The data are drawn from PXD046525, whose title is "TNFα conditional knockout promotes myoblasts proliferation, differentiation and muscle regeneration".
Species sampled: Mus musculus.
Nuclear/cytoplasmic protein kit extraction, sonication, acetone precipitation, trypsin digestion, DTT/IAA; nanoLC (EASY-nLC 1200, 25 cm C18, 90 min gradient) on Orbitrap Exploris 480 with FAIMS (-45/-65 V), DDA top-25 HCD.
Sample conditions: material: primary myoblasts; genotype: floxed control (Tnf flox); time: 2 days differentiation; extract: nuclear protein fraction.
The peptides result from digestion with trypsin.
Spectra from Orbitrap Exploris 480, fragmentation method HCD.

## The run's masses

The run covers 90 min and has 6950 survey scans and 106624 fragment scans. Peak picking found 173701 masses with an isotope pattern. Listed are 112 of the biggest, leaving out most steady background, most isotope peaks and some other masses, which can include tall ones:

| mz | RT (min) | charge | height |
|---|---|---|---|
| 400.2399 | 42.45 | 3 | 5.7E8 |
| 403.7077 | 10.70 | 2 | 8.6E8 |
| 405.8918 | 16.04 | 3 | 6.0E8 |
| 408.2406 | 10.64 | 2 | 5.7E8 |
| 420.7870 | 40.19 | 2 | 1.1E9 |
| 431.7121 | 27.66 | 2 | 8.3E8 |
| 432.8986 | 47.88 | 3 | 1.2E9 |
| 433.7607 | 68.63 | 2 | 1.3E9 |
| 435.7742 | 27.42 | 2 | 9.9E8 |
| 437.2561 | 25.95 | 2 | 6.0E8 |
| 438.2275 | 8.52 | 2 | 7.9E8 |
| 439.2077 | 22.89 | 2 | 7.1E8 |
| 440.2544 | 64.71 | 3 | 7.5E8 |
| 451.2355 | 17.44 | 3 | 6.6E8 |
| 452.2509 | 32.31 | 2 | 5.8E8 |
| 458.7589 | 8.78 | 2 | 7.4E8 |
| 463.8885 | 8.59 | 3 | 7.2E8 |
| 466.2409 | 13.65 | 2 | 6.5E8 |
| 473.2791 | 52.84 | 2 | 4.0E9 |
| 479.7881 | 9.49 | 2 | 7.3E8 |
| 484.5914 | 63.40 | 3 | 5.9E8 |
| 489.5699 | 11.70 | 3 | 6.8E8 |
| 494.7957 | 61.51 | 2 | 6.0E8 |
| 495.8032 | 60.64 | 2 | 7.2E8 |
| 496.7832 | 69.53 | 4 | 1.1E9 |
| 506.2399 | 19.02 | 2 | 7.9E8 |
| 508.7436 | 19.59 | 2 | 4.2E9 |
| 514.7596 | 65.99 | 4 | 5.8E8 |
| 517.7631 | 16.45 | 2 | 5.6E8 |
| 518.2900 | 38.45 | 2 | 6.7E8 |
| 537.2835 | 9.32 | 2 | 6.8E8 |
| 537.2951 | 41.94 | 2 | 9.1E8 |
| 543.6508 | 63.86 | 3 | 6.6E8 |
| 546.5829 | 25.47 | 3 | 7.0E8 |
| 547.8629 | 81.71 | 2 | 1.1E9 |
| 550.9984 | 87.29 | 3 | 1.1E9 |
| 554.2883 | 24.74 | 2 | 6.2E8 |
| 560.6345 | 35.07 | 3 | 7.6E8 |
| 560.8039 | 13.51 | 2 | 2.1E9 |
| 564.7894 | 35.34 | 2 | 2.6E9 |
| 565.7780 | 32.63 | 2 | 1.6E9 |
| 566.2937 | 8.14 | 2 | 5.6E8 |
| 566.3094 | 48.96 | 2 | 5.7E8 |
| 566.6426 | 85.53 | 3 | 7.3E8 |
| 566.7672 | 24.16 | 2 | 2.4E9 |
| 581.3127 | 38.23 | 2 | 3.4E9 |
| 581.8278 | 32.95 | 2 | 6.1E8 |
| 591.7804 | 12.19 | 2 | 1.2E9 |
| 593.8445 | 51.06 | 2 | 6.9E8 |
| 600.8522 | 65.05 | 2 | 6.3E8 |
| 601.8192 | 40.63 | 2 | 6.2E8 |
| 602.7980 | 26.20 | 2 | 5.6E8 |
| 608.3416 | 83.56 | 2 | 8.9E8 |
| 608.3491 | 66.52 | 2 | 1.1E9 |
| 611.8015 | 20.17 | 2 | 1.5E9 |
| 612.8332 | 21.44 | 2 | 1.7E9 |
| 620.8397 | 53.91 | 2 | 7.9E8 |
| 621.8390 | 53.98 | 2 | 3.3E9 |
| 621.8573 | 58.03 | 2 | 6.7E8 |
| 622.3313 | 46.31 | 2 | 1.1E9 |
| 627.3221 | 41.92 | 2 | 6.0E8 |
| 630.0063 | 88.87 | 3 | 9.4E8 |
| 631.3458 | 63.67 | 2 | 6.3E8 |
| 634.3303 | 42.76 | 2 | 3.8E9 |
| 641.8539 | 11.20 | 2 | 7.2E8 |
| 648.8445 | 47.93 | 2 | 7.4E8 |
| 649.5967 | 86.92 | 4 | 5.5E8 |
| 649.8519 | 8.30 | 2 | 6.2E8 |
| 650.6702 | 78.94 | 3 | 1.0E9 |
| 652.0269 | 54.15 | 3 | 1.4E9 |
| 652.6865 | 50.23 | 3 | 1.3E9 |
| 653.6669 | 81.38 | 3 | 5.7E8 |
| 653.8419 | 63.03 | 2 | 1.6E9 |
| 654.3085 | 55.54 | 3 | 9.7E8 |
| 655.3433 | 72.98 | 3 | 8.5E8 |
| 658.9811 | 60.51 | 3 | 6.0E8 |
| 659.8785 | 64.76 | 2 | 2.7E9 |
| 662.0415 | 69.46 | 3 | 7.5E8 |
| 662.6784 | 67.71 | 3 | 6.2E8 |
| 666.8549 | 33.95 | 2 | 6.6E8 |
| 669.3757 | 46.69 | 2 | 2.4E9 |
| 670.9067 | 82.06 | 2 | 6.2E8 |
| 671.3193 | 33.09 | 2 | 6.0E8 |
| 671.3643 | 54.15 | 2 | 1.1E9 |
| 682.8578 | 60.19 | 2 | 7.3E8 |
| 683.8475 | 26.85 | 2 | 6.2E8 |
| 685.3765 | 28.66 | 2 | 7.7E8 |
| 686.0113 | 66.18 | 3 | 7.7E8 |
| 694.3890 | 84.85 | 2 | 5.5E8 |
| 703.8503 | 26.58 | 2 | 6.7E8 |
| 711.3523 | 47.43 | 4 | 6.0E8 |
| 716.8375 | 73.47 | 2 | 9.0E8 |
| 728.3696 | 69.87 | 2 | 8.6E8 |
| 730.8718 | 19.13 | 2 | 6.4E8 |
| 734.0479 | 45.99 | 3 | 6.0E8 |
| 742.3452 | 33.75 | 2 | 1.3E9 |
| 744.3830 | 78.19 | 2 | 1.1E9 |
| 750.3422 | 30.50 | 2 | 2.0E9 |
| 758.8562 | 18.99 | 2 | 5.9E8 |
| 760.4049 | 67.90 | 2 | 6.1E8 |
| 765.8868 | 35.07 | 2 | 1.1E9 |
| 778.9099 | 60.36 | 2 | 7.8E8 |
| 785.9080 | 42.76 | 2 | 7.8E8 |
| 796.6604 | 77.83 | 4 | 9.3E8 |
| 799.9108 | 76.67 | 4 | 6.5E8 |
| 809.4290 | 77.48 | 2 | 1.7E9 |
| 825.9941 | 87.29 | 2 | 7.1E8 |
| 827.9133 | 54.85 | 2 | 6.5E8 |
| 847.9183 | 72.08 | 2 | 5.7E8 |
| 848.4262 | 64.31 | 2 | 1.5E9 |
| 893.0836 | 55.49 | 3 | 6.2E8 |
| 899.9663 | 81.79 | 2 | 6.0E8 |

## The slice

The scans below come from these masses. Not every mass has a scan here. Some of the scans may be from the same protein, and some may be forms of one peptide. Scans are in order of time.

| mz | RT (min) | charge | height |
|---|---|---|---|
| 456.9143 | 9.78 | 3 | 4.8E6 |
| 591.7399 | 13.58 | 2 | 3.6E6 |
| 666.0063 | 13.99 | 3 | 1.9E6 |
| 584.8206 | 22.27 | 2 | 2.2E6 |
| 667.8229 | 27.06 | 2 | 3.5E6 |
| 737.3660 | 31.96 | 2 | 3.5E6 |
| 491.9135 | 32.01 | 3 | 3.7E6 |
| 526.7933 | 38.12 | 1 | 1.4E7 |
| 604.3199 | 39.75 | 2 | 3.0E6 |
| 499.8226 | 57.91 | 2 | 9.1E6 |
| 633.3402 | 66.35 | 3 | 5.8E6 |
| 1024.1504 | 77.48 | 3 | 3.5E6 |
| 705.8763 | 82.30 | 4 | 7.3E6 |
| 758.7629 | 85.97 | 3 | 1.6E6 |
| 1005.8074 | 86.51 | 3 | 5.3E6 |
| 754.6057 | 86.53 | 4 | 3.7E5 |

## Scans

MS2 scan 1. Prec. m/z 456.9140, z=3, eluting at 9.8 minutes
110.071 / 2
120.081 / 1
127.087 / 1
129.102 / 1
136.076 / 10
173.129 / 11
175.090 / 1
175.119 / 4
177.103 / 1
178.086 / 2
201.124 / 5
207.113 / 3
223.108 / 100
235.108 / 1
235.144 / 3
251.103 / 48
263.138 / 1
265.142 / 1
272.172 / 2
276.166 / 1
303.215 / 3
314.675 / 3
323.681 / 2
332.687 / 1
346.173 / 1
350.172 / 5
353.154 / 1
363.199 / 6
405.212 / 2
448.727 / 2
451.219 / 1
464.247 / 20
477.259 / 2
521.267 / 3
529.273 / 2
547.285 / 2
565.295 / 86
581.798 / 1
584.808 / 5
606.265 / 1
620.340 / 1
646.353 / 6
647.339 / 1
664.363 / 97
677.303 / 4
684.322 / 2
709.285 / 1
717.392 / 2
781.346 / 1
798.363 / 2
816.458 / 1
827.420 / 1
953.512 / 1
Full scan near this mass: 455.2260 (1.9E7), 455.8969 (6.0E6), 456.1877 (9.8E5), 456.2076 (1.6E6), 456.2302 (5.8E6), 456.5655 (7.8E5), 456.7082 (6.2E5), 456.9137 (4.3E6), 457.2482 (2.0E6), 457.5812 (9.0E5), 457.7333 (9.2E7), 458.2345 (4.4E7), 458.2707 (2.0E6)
Labelled peaks:
- 110.07: imm(H)
- 173.13: a2
- 175.12: y1
- 201.12: b2
- 303.22: y2
- 477.26: y8^2
- 584.81: y10^2
- 717.39: y6
- 816.46: y7
- 953.51: y8
Possible identities:
1) SLSQHVEAVDKR, probability 0.85
2) SLSQHVAEVDKR, probability 0.05
The order of two neighbouring residues is in doubt.
Likely also present: SYVTTSTR (2+, m/z 457.73): b2 251.10, y2 276.17, b3 350.17, y3 363.20, b4 451.22, y4 464.25, y5 565.30, y6 664.36

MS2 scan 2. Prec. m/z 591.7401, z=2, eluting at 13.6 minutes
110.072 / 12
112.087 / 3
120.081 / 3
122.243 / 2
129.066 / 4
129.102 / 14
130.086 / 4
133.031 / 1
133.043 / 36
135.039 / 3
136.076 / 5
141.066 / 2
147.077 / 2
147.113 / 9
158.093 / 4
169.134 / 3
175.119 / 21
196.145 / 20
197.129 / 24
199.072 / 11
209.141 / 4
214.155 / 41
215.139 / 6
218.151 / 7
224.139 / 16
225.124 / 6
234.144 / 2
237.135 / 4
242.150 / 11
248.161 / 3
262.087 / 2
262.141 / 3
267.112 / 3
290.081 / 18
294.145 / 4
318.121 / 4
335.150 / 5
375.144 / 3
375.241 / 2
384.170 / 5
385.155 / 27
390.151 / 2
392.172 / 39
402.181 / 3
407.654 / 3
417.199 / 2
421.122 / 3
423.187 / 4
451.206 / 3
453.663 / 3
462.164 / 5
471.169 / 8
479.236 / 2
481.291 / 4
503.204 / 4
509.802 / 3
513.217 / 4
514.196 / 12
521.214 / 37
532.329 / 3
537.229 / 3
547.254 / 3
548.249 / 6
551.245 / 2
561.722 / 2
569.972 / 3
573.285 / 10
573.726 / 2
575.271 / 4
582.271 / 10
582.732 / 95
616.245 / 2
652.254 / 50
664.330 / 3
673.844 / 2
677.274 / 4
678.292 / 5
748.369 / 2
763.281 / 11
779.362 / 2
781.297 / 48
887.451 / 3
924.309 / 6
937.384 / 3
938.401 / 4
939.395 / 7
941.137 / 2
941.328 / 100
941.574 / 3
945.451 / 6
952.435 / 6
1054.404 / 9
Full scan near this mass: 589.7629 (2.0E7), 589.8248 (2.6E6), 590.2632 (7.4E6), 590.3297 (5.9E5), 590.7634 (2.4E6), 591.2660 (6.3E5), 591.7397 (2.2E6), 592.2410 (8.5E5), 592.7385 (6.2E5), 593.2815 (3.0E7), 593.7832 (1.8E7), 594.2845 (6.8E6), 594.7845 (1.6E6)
Labelled peaks:
- 112.09: imm(R-NH3)
- 133.04: imm(C(cam))
- 158.09: y1-NH3
- 175.12: y1
- 214.16: a2
- 224.14: b2-H2O
- 225.12: b2-NH3
- 242.15: b2
- 262.09: internal-C(cam)E-CO
- 290.08: internal-C(cam)E
- 318.12: y2-NH3
- 335.15: y2
- 375.14: y3-NH3
- 384.17: b3-H2O
- 385.16: b3-NH3
- 392.17: y3
- 402.18: b3
- 421.12: internal-C(cam)EM
- 462.16: y7-H2O^2
- 471.17: y7^2
- 503.20: y4-H2O
- 513.22: b4-H2O
- 514.20: b4-NH3
- 521.21: y4
- 582.73: prec-H2O^2
- 652.25: y5
- 763.28: y6-H2O
- 781.30: y6
- 924.31: y7-NH3
- 941.33: y7
- 1054.40: y8
Possible identities:
1) QLC(cam)EMEGC(cam)R, probability 0.99

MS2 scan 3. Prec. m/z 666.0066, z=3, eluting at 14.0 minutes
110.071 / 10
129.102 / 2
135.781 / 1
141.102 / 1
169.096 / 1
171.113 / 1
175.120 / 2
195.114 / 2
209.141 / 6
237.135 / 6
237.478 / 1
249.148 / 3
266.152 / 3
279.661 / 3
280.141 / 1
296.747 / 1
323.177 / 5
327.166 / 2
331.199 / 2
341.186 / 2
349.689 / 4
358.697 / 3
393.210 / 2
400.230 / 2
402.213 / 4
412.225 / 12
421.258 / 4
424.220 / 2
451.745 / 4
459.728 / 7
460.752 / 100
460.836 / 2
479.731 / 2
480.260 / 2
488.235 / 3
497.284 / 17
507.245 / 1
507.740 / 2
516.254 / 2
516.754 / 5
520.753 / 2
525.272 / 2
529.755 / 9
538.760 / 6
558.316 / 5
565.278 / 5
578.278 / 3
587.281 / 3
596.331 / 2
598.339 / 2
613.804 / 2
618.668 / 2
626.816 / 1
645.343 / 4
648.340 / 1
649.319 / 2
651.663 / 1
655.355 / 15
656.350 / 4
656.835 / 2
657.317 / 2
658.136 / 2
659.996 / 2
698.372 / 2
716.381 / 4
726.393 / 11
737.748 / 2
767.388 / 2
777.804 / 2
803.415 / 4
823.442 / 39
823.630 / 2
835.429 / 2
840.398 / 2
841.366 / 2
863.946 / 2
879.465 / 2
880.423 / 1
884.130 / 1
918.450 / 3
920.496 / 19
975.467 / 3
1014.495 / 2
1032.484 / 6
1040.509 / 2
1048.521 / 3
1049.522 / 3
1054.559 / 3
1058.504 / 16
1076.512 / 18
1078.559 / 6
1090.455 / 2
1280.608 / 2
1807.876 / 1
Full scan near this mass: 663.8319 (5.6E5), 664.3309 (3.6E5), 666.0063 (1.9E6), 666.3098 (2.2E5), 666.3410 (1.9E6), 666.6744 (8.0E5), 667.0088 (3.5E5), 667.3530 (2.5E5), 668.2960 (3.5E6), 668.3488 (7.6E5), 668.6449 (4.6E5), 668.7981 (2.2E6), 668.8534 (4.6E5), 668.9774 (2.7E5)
Labelled peaks:
- 110.07: imm(H)
- 141.10: internal-PA-CO
- 169.10: internal-PA
- 171.11: internal-VA
- 175.12: y1
- 195.11: internal-PP
- 209.14: a2
- 237.14: b2
- 249.15: y5^2
- 266.15: internal-PPA
- 279.66: b5^2
- 323.18: b6^2
- 327.17: internal-PAGT
- 349.69: b7-H2O^2
- 358.70: b7^2
- 393.21: b8-H2O^2
- 400.23: y4
- 402.21: b8^2
- 412.23: y9^2
- 421.26: b4
- 424.22: internal-PPAGT
- 451.75: y10-H2O^2
- 459.73: b9^2
- 460.75: y10^2
- 479.73: b10-NH3^2
- 480.26: y5-NH3
- 488.24: b10^2
- 497.28: y5
- 529.76: b11-H2O^2
- 538.76: b11^2
- 558.32: b5
- 578.28: b12-H2O^2
- 587.28: b12^2
- 598.34: y6
- 626.82: b13-H2O^2
- 645.34: b6
- 655.36: y7
- 660.00: prec-H2O^3
- 698.37: b7-H2O
- 716.38: b7
- 726.39: y8
- 803.42: b8
- 823.44: y9
- 918.45: b9
- 920.50: y10
- 975.47: b10
- 1048.52: a11
- 1049.52: a11 iso1
- 1058.50: b11-H2O
- 1076.51: b11
- 1078.56: y12
- 1280.61: y14
Possible identities:
1) HVALHSASN(deam)GTPPAGTPPGAR, probability 0.99

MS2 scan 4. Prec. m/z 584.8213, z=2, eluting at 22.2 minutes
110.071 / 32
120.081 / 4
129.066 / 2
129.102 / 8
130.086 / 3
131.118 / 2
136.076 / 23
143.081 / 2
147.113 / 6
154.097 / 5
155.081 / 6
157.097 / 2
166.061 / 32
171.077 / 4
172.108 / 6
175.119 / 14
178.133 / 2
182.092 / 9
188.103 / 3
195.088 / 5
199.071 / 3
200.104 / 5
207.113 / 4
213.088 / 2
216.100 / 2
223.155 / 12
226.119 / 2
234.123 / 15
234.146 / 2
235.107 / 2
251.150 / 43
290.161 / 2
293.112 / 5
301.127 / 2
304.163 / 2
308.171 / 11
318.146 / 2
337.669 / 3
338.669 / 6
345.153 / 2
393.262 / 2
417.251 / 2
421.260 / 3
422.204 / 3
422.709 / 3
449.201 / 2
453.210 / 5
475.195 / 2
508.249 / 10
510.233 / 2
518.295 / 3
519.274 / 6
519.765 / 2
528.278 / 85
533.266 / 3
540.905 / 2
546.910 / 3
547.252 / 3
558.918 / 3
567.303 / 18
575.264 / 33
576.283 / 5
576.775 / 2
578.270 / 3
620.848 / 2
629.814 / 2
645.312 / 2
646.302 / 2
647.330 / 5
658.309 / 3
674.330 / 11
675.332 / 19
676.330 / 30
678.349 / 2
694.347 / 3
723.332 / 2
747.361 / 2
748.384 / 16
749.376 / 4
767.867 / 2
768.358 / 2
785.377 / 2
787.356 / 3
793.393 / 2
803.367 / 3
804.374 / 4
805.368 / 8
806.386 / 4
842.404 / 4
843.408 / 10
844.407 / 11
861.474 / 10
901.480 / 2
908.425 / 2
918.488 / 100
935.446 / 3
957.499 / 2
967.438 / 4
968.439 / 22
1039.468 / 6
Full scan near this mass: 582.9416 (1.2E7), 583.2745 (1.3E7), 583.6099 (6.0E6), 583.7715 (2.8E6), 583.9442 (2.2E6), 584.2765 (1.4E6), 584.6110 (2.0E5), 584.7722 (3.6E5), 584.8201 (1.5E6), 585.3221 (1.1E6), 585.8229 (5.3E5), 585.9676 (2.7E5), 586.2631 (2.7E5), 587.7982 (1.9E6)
Labelled peaks:
- 110.07: imm(H)
- 175.12: y1
- 195.09: internal-HG
- 223.16: a2
- 251.15: b2
- 290.16: b3-H2O
- 304.16: y2
- 308.17: b3
- 393.26: a4
- 417.25: y3
- 421.26: b4
- 518.30: y4
- 519.27: y9-H2O^2
- 519.77: y9-NH3^2
- 528.28: y9^2
- 647.33: y5
- 748.38: y6
- 861.47: y7
- 901.48: y8-NH3
- 918.49: y8
Possible identities:
1) IHGLTETIER, probability 0.99

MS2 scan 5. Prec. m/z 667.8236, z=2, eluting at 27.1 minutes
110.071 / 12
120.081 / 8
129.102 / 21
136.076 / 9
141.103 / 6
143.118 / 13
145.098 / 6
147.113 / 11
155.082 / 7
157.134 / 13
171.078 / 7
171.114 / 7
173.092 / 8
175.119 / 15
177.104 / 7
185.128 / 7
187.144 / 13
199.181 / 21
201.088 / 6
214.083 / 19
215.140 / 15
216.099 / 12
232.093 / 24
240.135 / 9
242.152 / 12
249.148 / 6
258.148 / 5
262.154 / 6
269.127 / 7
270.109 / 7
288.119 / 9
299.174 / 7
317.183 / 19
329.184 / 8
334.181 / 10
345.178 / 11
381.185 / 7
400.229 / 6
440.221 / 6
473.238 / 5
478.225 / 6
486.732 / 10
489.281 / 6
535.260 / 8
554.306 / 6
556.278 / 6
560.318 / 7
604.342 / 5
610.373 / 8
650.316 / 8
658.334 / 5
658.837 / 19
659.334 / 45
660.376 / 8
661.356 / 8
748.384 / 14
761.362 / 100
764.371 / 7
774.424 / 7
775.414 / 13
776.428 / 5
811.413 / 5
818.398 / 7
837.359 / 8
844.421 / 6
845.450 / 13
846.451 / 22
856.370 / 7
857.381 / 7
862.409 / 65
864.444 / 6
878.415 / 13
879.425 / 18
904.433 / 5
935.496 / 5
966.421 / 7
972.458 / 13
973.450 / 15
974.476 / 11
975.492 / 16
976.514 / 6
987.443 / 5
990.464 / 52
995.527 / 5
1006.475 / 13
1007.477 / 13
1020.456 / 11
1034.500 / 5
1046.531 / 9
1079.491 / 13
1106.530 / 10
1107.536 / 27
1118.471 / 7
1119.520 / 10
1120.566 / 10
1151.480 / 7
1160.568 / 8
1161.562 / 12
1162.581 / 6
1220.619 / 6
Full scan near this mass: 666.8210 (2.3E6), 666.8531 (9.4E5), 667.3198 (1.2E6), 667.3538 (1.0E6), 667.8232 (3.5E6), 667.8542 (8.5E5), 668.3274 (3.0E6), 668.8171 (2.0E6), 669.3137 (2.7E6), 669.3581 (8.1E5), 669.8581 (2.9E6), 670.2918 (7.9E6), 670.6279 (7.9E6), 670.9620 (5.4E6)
Labelled peaks:
- 175.12: y1
- 214.08: b3-H2O
- 232.09: b3
- 262.15: y2
- 299.17: internal-GLQ
- 317.18: a4
- 345.18: b4
- 381.19: y6^2
- 473.24: b5
- 486.73: y8-H2O^2
- 535.26: y4
- 556.28: b6-H2O
- 761.36: y6
- 862.41: y7
- 972.46: y8-H2O
- 973.45: y8-NH3
- 990.46: y8
- 1160.57: y10
- 1161.56: y10 iso1
Possible identities:
1) SSGLQTPEC(cam)LSR, probability 0.99
Likely also present: QSLQMSSDALQK (2+, m/z 668.33): y1 147.11, b2 216.10, b3 329.18, y6 661.36, y7 748.38, y8 879.43, y9 1007.48, y10 1120.57

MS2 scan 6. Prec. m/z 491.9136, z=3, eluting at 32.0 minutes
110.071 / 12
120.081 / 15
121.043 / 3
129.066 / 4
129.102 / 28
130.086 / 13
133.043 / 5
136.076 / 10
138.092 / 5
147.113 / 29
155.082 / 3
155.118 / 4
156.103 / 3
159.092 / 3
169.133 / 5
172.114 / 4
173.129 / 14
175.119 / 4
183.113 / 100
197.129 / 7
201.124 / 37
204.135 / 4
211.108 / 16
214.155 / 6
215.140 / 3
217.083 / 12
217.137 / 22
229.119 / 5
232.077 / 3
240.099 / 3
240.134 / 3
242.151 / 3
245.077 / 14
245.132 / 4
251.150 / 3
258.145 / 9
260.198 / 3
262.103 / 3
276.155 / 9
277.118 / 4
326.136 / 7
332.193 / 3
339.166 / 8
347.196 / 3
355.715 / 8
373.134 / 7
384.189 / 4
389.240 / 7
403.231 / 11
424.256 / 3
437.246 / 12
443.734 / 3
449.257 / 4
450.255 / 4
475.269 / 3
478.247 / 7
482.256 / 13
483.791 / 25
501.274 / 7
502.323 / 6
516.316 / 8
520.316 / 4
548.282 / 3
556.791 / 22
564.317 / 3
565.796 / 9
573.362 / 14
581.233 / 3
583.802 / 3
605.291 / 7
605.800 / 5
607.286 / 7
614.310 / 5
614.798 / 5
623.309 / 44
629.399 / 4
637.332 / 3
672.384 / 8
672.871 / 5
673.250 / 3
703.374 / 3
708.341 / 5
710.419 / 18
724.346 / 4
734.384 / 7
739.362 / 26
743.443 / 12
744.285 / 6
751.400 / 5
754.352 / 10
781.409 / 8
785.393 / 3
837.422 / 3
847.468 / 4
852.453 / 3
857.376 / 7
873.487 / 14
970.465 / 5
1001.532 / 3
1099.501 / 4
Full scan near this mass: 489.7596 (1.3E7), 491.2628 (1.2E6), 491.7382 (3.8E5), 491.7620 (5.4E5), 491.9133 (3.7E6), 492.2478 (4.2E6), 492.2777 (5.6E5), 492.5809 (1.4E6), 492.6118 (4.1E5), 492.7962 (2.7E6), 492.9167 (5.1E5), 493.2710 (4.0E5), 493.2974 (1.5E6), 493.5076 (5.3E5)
Labelled peaks:
- 110.07: imm(H)
- 129.10: y1-H2O
- 130.09: y1-NH3
- 136.08: imm(Y)
- 147.11: y1
- 201.12: a2
- 211.11: b2-H2O
- 229.12: b2
- 258.15: y2-H2O
- 276.16: y2
- 326.14: b3-H2O
- 355.72: y6^2
- 373.13: internal-DEQ
- 389.24: y3
- 437.25: y7^2
- 501.27: y8^2
- 502.32: y4
- 556.79: y9-H2O^2
- 565.80: y9^2
- 573.36: y5
- 614.31: y10-H2O^2
- 614.80: y10-NH3^2
- 623.31: y10^2
- 710.42: y6
- 873.49: y7
Possible identities:
1) EVDEQYHALLEK, probability 0.99
Likely also present: QLNLIAQGK (2+, m/z 492.80): y2 204.14, b2 242.15, y3 332.19, y4 403.23, y5 516.32, y6 629.40, y7 743.44

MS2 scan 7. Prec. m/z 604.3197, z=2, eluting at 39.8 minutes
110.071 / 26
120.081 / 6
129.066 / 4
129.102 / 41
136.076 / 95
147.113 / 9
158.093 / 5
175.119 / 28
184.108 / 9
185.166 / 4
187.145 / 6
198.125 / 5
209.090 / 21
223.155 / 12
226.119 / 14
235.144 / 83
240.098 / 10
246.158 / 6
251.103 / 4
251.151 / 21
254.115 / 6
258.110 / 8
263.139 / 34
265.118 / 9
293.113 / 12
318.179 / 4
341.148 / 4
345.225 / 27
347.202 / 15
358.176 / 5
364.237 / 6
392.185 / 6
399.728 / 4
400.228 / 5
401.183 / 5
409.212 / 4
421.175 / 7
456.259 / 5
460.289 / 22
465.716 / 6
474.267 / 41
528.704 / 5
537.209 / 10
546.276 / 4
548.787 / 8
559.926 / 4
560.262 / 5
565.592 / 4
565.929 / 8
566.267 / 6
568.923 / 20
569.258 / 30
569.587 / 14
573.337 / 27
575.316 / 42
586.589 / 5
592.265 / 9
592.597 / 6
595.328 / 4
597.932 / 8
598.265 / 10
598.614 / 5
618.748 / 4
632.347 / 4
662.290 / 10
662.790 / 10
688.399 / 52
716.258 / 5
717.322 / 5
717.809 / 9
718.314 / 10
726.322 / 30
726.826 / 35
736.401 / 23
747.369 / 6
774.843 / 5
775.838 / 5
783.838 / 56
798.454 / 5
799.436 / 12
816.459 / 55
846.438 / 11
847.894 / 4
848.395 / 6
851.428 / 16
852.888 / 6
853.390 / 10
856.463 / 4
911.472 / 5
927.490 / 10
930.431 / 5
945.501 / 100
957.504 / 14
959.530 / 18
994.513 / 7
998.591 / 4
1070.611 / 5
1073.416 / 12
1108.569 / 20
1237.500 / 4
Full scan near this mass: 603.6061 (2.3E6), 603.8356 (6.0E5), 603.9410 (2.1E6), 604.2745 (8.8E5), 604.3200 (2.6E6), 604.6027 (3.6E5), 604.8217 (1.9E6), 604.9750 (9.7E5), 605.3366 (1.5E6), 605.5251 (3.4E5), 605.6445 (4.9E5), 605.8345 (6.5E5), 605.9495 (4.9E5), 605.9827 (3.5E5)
Labelled peaks:
- 136.08: imm(Y)
- 158.09: y1-NH3
- 175.12: y1
- 235.14: a2
- 240.10: internal-EQ-H2O
- 246.16: y2
- 258.11: internal-EQ
- 263.14: b2
- 265.12: internal-YE-CO
- 293.11: internal-YE
- 347.20: y3
- 392.19: b3
- 399.73: y7-H2O^2
- 421.18: internal-YEQ
- 460.29: y4
- 546.28: y9-NH3^2
- 575.32: y5
- 688.40: y6
- 798.45: y7-H2O
- 799.44: y7-NH3
- 816.46: y7
- 927.49: y8-H2O
- 945.50: y8
- 1108.57: y9
Possible identities:
1) VYEQLDLTAR, probability 0.99

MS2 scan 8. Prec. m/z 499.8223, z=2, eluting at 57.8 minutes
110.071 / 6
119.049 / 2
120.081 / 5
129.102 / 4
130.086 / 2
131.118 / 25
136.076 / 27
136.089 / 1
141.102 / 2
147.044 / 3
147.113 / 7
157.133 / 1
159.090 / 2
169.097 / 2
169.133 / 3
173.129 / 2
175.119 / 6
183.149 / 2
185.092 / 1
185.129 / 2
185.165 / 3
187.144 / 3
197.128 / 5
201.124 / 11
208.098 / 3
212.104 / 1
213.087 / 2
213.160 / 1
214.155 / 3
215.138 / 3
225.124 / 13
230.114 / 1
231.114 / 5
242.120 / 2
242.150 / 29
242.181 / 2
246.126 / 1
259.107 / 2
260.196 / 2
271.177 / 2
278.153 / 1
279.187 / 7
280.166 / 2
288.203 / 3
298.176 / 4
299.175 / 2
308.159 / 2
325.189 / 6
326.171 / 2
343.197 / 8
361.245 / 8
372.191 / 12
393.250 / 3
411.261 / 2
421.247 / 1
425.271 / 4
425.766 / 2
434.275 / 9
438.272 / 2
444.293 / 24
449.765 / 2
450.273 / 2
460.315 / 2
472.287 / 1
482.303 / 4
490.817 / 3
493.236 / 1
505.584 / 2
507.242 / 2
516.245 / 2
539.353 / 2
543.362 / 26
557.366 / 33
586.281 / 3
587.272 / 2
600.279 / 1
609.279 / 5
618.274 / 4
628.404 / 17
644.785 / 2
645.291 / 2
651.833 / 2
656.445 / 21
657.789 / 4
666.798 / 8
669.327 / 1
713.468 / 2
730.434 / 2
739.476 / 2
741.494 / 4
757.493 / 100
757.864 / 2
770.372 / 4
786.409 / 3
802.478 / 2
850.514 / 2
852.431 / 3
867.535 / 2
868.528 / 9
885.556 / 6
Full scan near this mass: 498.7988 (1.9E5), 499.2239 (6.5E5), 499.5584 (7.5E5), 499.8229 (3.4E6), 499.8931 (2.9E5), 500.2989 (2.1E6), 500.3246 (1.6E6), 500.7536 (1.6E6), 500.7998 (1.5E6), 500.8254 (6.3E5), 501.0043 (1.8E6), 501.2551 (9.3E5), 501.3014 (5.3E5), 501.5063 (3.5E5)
Labelled peaks:
- 175.12: y1
- 185.17: internal-LV-CO
- 187.14: internal-TL-CO
- 197.13: internal-TL-H2O
- 212.10: internal-QT-H2O
- 213.16: internal-LV
- 214.16: a2
- 215.14: internal-TL
- 225.12: b2-NH3
- 230.11: internal-QT
- 242.15: b2
- 271.18: y2-NH3
- 288.20: y2
- 325.19: b3-H2O
- 326.17: b3-NH3
- 343.20: b3
- 434.28: y8-H2O^2
- 438.27: b4-H2O
- 444.29: y4
- 490.82: prec-H2O^2
- 543.36: y5
- 656.45: y6
- 739.48: y7-H2O
- 757.49: y7
- 867.54: y8-H2O
- 868.53: y8-NH3
- 885.56: y8
Possible identities:
1) LQTLVGVLR, probability 0.99

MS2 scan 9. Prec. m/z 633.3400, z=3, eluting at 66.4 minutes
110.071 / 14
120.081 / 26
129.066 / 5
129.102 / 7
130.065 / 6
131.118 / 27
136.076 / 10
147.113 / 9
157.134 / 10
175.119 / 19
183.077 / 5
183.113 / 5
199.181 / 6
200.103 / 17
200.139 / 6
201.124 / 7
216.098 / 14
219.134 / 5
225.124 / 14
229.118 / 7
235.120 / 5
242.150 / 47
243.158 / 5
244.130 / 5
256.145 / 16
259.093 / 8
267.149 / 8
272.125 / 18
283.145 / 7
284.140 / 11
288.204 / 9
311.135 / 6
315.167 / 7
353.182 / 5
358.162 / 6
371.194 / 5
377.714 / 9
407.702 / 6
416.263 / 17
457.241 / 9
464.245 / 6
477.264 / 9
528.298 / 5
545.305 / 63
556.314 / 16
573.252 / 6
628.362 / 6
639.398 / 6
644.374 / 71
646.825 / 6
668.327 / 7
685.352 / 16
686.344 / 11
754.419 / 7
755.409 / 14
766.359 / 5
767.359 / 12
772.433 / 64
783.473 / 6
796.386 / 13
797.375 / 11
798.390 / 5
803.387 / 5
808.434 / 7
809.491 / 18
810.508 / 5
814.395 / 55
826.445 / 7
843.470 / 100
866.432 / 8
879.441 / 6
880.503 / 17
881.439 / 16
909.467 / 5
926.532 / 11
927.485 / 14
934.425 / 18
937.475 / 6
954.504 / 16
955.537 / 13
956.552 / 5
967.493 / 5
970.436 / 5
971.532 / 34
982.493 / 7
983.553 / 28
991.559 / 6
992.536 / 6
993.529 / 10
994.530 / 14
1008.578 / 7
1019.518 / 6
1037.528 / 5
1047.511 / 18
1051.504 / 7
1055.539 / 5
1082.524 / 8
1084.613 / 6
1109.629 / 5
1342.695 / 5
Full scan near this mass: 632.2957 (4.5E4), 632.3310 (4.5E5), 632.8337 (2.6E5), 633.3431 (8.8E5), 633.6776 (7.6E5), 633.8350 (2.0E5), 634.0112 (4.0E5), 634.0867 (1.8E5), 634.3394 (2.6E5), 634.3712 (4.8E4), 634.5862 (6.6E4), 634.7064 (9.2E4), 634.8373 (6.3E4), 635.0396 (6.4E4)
Labelled peaks:
- 175.12: y1
- 200.10: internal-QA
- 201.12: internal-VE-CO
- 216.10: internal-QS
- 225.12: b2-NH3
- 229.12: internal-VE
- 242.15: b2
- 259.09: internal-EE
- 288.20: y2
- 315.17: internal-SQV
- 353.18: internal-ELQ-H2O
- 358.16: internal-VEE
- 371.19: internal-ELQ
- 377.71: y6-H2O^2
- 416.26: y3
- 457.24: b4
- 477.26: y8-H2O^2
- 545.31: y4
- 556.31: b5
- 644.37: y5
- 668.33: b6-NH3
- 685.35: b6
- 754.42: y6-H2O
- 755.41: y6-NH3
- 772.43: y6
- 796.39: b7-H2O
- 797.38: b7-NH3
- 814.40: b7
- 826.45: y7-NH3
- 843.47: y7
- 909.47: b8-H2O
- 927.49: b8
- 954.50: y8-NH3
- 971.53: y8
- 1037.53: b9-H2O
- 1055.54: b9
- 1084.61: y9
- 1342.70: y11
Possible identities:
1) LQSQVEELQAQVEQLR, probability 0.99

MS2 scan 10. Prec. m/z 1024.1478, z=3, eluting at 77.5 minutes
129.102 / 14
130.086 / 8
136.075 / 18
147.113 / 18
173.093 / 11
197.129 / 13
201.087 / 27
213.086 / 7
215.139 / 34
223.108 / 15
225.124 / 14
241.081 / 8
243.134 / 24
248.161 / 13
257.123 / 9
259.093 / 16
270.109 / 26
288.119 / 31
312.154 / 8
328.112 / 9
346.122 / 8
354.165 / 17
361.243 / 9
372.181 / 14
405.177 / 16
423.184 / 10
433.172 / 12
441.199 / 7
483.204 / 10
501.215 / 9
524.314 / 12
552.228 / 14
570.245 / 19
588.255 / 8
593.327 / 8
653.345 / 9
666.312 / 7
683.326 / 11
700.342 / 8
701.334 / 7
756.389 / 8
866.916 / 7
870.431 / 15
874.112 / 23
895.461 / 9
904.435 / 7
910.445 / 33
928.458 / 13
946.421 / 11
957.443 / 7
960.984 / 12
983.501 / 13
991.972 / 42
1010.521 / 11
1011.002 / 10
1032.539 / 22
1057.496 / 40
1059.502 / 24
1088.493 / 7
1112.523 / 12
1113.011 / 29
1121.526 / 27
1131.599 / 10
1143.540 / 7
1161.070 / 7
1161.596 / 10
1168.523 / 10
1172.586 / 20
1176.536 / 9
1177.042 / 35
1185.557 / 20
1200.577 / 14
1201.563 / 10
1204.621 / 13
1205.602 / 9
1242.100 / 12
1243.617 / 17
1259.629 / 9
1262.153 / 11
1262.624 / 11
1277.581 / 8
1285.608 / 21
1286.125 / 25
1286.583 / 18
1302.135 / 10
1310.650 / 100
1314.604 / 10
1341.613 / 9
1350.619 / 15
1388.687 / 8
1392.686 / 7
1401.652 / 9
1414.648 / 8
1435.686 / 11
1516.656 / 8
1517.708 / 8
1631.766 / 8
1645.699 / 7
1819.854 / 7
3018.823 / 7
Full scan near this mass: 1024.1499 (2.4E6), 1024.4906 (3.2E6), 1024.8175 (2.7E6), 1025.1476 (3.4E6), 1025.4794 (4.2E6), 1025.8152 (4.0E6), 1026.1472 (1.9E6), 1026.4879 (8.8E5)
Labelled peaks:
- 129.10: y1-H2O
- 130.09: y1-NH3
- 136.08: imm(Y)
- 147.11: y1
- 215.14: a2
- 225.12: b2-H2O
- 241.08: internal-EE-H2O
- 243.13: b2
- 248.16: y2
- 257.12: internal-QQ
- 259.09: internal-EE
- 328.11: internal-EES-H2O
- 346.12: internal-EES
- 354.17: b3-H2O
- 361.24: y3
- 372.18: b3
- 483.20: b4-H2O
- 501.22: b4
- 524.31: y4
- 570.25: b5-H2O
- 588.26: b5
- 653.35: y5
- 683.33: b6-H2O
- 701.33: b6
- 866.92: y14^2
- 895.46: y7
- 910.45: y15^2
- 957.44: b8
- 991.97: y16^2
- 1032.54: y8
- 1057.50: y17^2
- 1088.49: b9
- 1112.52: y18-H2O^2
- 1113.01: y18-NH3^2
- 1121.53: y18^2
- 1131.60: y9
- 1176.54: y19-H2O^2
- 1177.04: y19-NH3^2
- 1185.56: y19^2
- 1242.10: y20^2
- 1285.61: y21^2
- 1341.61: y22-NH3^2
- 1388.69: y11
- 1414.65: y23^2
- 1631.77: y13
- 1819.85: y15
Possible identities:
1) ELEESLQQMYSTNEEQVHEIEYLTK, probability 0.99

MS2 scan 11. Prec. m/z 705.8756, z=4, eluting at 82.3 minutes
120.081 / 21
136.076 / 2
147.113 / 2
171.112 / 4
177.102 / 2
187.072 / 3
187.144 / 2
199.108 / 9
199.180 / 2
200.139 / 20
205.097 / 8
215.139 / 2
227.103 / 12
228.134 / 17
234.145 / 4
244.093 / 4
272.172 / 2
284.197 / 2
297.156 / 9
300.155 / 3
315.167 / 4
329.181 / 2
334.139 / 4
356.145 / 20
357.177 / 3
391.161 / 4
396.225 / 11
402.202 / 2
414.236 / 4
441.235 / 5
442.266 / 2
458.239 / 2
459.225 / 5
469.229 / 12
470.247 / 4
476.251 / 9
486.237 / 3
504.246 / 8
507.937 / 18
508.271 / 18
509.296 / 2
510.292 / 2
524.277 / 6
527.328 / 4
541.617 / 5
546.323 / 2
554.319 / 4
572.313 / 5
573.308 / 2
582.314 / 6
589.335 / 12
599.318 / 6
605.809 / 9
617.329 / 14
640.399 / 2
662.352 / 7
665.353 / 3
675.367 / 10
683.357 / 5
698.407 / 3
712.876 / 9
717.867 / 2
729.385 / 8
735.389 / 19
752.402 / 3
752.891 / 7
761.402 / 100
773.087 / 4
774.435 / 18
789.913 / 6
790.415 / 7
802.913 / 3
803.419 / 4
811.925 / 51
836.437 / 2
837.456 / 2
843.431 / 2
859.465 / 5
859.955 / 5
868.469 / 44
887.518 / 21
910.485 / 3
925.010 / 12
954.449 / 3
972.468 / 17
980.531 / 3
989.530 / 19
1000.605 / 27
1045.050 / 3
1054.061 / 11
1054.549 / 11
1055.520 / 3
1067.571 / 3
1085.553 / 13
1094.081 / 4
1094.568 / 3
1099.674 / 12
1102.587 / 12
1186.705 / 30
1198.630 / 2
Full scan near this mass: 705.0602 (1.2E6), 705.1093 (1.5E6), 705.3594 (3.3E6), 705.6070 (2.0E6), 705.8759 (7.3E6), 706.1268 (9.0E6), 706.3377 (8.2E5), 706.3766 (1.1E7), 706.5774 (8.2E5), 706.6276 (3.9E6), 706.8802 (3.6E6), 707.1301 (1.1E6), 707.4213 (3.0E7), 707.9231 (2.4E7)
Labelled peaks:
- 120.08: imm(F)
- 136.08: imm(Y)
- 171.11: internal-GL
- 177.10: a2
- 187.07: internal-GE
- 187.14: internal-LT-CO
- 199.11: internal-TP
- 205.10: b2
- 215.14: internal-LT
- 227.10: internal-PE
- 244.09: internal-GEG
- 272.17: y2
- 284.20: internal-GLL
- 300.16: internal-EGL
- 334.14: b3
- 356.15: internal-PEE
- 357.18: internal-GEGL
- 391.16: b4
- 469.23: internal-LPEE
- 476.25: a5
- 486.24: b5-H2O
- 504.25: b5
- 507.94: y12^3
- 508.27: y12^3 iso1
- 524.28: y8^2
- 541.62: y13^3
- 582.31: internal-PEEIL
- 589.34: a6
- 599.32: b6-H2O
- 605.81: y9^2
- 617.33: b6
- 662.35: y10^2
- 683.36: internal-PEEILT
- 712.88: y11^2
- 735.39: y18^3
- 752.40: y12-H2O^2
- 752.89: y12-NH3^2
- 761.40: y12^2
- 773.09: y19^3
- 802.91: y13-H2O^2
- 803.42: y13-NH3^2
- 811.93: y13^2
- 836.44: y6-NH3
- 843.43: b8
- 859.47: y14-H2O^2
- 859.96: y14-NH3^2
- 868.47: y14^2
- 910.49: y7
- 925.01: y15^2
- 954.45: b9-H2O
- 972.47: b9
- 980.53: y16-H2O^2
- 989.53: y16^2
- 1045.05: y17-H2O^2
- 1054.06: y17^2
- 1085.55: b10
- 1102.59: y18^2
- 1198.63: b11
Possible identities:
1) FGEGLLPEEILTPTLYHGYYVRPR, probability 0.99

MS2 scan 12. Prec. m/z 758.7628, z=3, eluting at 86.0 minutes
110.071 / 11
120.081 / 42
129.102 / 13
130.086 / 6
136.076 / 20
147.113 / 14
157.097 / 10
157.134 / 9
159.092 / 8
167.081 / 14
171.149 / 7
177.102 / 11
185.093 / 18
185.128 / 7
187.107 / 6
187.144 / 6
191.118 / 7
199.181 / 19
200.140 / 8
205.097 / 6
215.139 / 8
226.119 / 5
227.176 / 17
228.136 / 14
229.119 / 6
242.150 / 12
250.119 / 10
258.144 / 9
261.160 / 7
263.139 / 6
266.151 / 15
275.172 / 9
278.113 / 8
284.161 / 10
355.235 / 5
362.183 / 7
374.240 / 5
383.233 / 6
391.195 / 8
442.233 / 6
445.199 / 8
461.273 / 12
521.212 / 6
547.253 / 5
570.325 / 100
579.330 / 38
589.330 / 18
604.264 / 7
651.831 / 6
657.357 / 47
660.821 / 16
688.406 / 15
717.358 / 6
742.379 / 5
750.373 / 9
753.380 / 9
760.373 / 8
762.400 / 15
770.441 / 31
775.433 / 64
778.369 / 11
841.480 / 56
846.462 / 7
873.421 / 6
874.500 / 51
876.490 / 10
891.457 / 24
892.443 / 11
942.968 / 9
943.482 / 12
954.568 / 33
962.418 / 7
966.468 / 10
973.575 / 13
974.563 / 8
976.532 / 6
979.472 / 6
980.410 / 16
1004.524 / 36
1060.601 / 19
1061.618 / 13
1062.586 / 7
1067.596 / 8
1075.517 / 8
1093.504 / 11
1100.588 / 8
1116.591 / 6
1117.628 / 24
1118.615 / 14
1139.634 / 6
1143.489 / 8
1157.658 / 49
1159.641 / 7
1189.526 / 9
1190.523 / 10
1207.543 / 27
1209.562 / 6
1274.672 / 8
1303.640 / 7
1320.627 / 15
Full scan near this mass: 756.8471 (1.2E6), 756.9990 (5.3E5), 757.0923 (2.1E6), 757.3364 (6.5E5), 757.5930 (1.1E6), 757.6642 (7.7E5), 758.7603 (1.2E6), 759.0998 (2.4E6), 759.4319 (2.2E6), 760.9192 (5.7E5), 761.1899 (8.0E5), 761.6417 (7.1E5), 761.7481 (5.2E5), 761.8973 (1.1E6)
Labelled peaks:
- 129.10: y1-H2O
- 130.09: y1-NH3
- 136.08: imm(Y)
- 147.11: y1
- 199.18: a2
- 227.18: b2
- 258.14: y2-NH3
- 266.15: internal-PSV-H2O
- 275.17: y2
- 284.16: internal-PSV
- 374.24: y3
- 383.23: internal-PSVV
- 461.27: y4
- 570.33: y11-H2O^2
- 579.33: y11^2
- 589.33: y5
- 688.41: y6
- 762.40: b7
- 775.43: y7
- 874.50: y8
- 973.58: y9
- 976.53: a9
- 1004.52: b9
- 1060.60: y10
- 1139.63: y11-H2O
- 1157.66: y11
Possible identities:
1) LLLGYSDIEIPSVVSVQSVQK, probability 0.99

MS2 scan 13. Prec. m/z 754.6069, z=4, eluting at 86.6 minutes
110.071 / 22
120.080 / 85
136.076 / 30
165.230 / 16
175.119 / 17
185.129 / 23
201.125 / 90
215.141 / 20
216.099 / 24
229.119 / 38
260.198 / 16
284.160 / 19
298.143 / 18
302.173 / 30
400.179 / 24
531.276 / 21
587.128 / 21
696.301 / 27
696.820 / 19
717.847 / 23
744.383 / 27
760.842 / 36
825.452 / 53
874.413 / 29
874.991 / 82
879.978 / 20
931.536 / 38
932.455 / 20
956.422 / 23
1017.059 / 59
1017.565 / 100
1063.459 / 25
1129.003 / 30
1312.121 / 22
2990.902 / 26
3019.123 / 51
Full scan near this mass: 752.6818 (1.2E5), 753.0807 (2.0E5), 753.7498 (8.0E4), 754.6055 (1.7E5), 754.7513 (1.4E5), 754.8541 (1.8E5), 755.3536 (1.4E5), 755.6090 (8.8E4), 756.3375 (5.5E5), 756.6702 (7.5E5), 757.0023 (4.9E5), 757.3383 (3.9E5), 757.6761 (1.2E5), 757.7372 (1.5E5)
Labelled peaks:
- 110.07: imm(H)
- 120.08: imm(F)
- 175.12: y1
- 284.16: b3-H2O
- 302.17: b3
- 531.28: y4
- 696.30: y11^2
- 760.84: y12^2
- 1063.46: y17^2
Possible identities:
1) STLINTLFNTNFEELESSHFC(cam)PC(cam)VR, probability 0.90

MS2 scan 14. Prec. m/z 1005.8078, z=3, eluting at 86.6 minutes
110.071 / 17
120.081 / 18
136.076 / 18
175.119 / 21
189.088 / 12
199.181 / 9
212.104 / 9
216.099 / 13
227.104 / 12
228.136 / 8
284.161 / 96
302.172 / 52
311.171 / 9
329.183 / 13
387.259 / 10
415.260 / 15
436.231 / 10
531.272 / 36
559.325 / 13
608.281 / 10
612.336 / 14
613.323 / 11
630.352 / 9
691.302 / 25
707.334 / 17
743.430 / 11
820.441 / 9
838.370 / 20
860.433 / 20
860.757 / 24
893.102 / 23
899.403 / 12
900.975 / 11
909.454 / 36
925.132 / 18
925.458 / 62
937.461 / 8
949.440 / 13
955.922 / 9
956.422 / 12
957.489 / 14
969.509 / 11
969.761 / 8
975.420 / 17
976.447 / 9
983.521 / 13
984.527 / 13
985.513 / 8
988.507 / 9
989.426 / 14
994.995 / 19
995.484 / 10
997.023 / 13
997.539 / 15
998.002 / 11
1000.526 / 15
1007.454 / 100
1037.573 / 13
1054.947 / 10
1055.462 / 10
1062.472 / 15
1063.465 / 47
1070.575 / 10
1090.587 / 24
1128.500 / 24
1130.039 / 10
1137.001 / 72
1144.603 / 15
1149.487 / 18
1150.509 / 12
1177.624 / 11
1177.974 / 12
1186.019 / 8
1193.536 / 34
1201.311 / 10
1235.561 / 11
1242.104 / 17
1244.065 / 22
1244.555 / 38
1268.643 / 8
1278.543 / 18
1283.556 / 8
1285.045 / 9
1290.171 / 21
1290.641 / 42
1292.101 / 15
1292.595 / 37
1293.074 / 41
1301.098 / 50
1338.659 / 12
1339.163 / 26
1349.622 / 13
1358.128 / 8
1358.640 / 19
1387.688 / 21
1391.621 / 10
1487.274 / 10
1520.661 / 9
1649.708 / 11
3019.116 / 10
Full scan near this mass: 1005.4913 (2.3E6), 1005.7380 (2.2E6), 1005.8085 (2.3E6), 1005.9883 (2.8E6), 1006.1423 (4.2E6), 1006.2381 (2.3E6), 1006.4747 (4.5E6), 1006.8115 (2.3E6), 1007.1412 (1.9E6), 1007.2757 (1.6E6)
Same neutral mass as scan 13, in a different charge state and at about the same time. Recurring here: scan 13's b3, y1, y4 and y17^2.
Labelled peaks:
- 110.07: imm(H)
- 120.08: imm(F)
- 175.12: y1
- 189.09: b2
- 284.16: b3-H2O
- 302.17: b3
- 311.17: internal-INT-H2O
- 329.18: internal-INT
- 387.26: a4
- 415.26: b4
- 531.27: y4
- 612.34: b6-H2O
- 613.32: b6-NH3
- 630.35: b6
- 691.30: y5
- 743.43: b7
- 838.37: y6
- 955.92: y15^2
- 956.42: y15^2 iso1
- 975.42: y7
- 1054.95: y17-NH3^2
- 1062.47: y8
- 1063.47: y17^2
- 1128.50: y18-NH3^2
- 1137.00: y18^2
- 1149.49: y9
- 1193.54: y19^2
- 1235.56: y20-NH3^2
- 1244.07: y20^2
- 1278.54: y10
- 1301.10: y21^2
- 1391.62: y11
- 1520.66: y12
- 1649.71: y13
Possible identities:
1) STLINTLFNTNFEELESSHFC(cam)PC(cam)VR, probability 0.99
Likely also present: FIEWMQNPEAPPPPEPTWEEQQTSVLHLVGDNFR (4+, m/z 1005.49): y3 436.23, y5 608.28, y8 957.49, y9 1070.58

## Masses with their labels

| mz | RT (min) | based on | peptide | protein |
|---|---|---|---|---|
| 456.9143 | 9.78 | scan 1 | SLSQHVEAVDKR | Cdr2l |
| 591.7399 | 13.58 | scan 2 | QLC(cam)EMEGC(cam)R | Cdr2l |
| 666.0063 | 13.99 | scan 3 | HVALHSASN(deam)GTPPAGTPPGAR | Zbtb20 |
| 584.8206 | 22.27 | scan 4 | IHGLTETIER | Cdr2l |
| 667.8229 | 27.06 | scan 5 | SSGLQTPEC(cam)LSR | Foxk1 |
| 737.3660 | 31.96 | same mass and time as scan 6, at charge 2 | EVDEQYHALLEK | Cdr2l |
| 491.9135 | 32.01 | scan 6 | EVDEQYHALLEK | Cdr2l |
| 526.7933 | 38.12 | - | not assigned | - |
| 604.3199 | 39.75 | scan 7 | VYEQLDLTAR | Cdr2l |
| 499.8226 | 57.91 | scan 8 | LQTLVGVLR | Cdr2l |
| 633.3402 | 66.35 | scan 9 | LQSQVEELQAQVEQLR | Cdr2l |
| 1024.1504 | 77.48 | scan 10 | ELEESLQQMYSTNEEQVHEIEYLTK | Cdr2l |
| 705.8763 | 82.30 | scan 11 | FGEGLLPEEILTPTLYHGYYVRPR | Hspb2 |
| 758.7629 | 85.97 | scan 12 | LLLGYSDIEIPSVVSVQSVQK | Zbtb20 |
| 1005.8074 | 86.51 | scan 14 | STLINTLFNTNFEELESSHFC(cam)PC(cam)VR | Septin10 |
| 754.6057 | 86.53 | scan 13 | STLINTLFNTNFEELESSHFC(cam)PC(cam)VR | Septin10 |

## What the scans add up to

- Scans 1, 2, 4, 6, 7, 8, 9 and 10: 8 peptides of Cerebellar degeneration-related protein 2-like (Cdr2l, A2A6T1). These scans cover residues 44-68, 83-92, 112-137, 195-203, 233-241, 355-366 and 417-428 of its 465 residues.
- Scans 3 and 12: 2 peptides of Zinc finger and BTB domain-containing protein 20 (Zbtb20, Q8K0L9). These scans cover residues 133-153 and 680-700 of its 741 residues.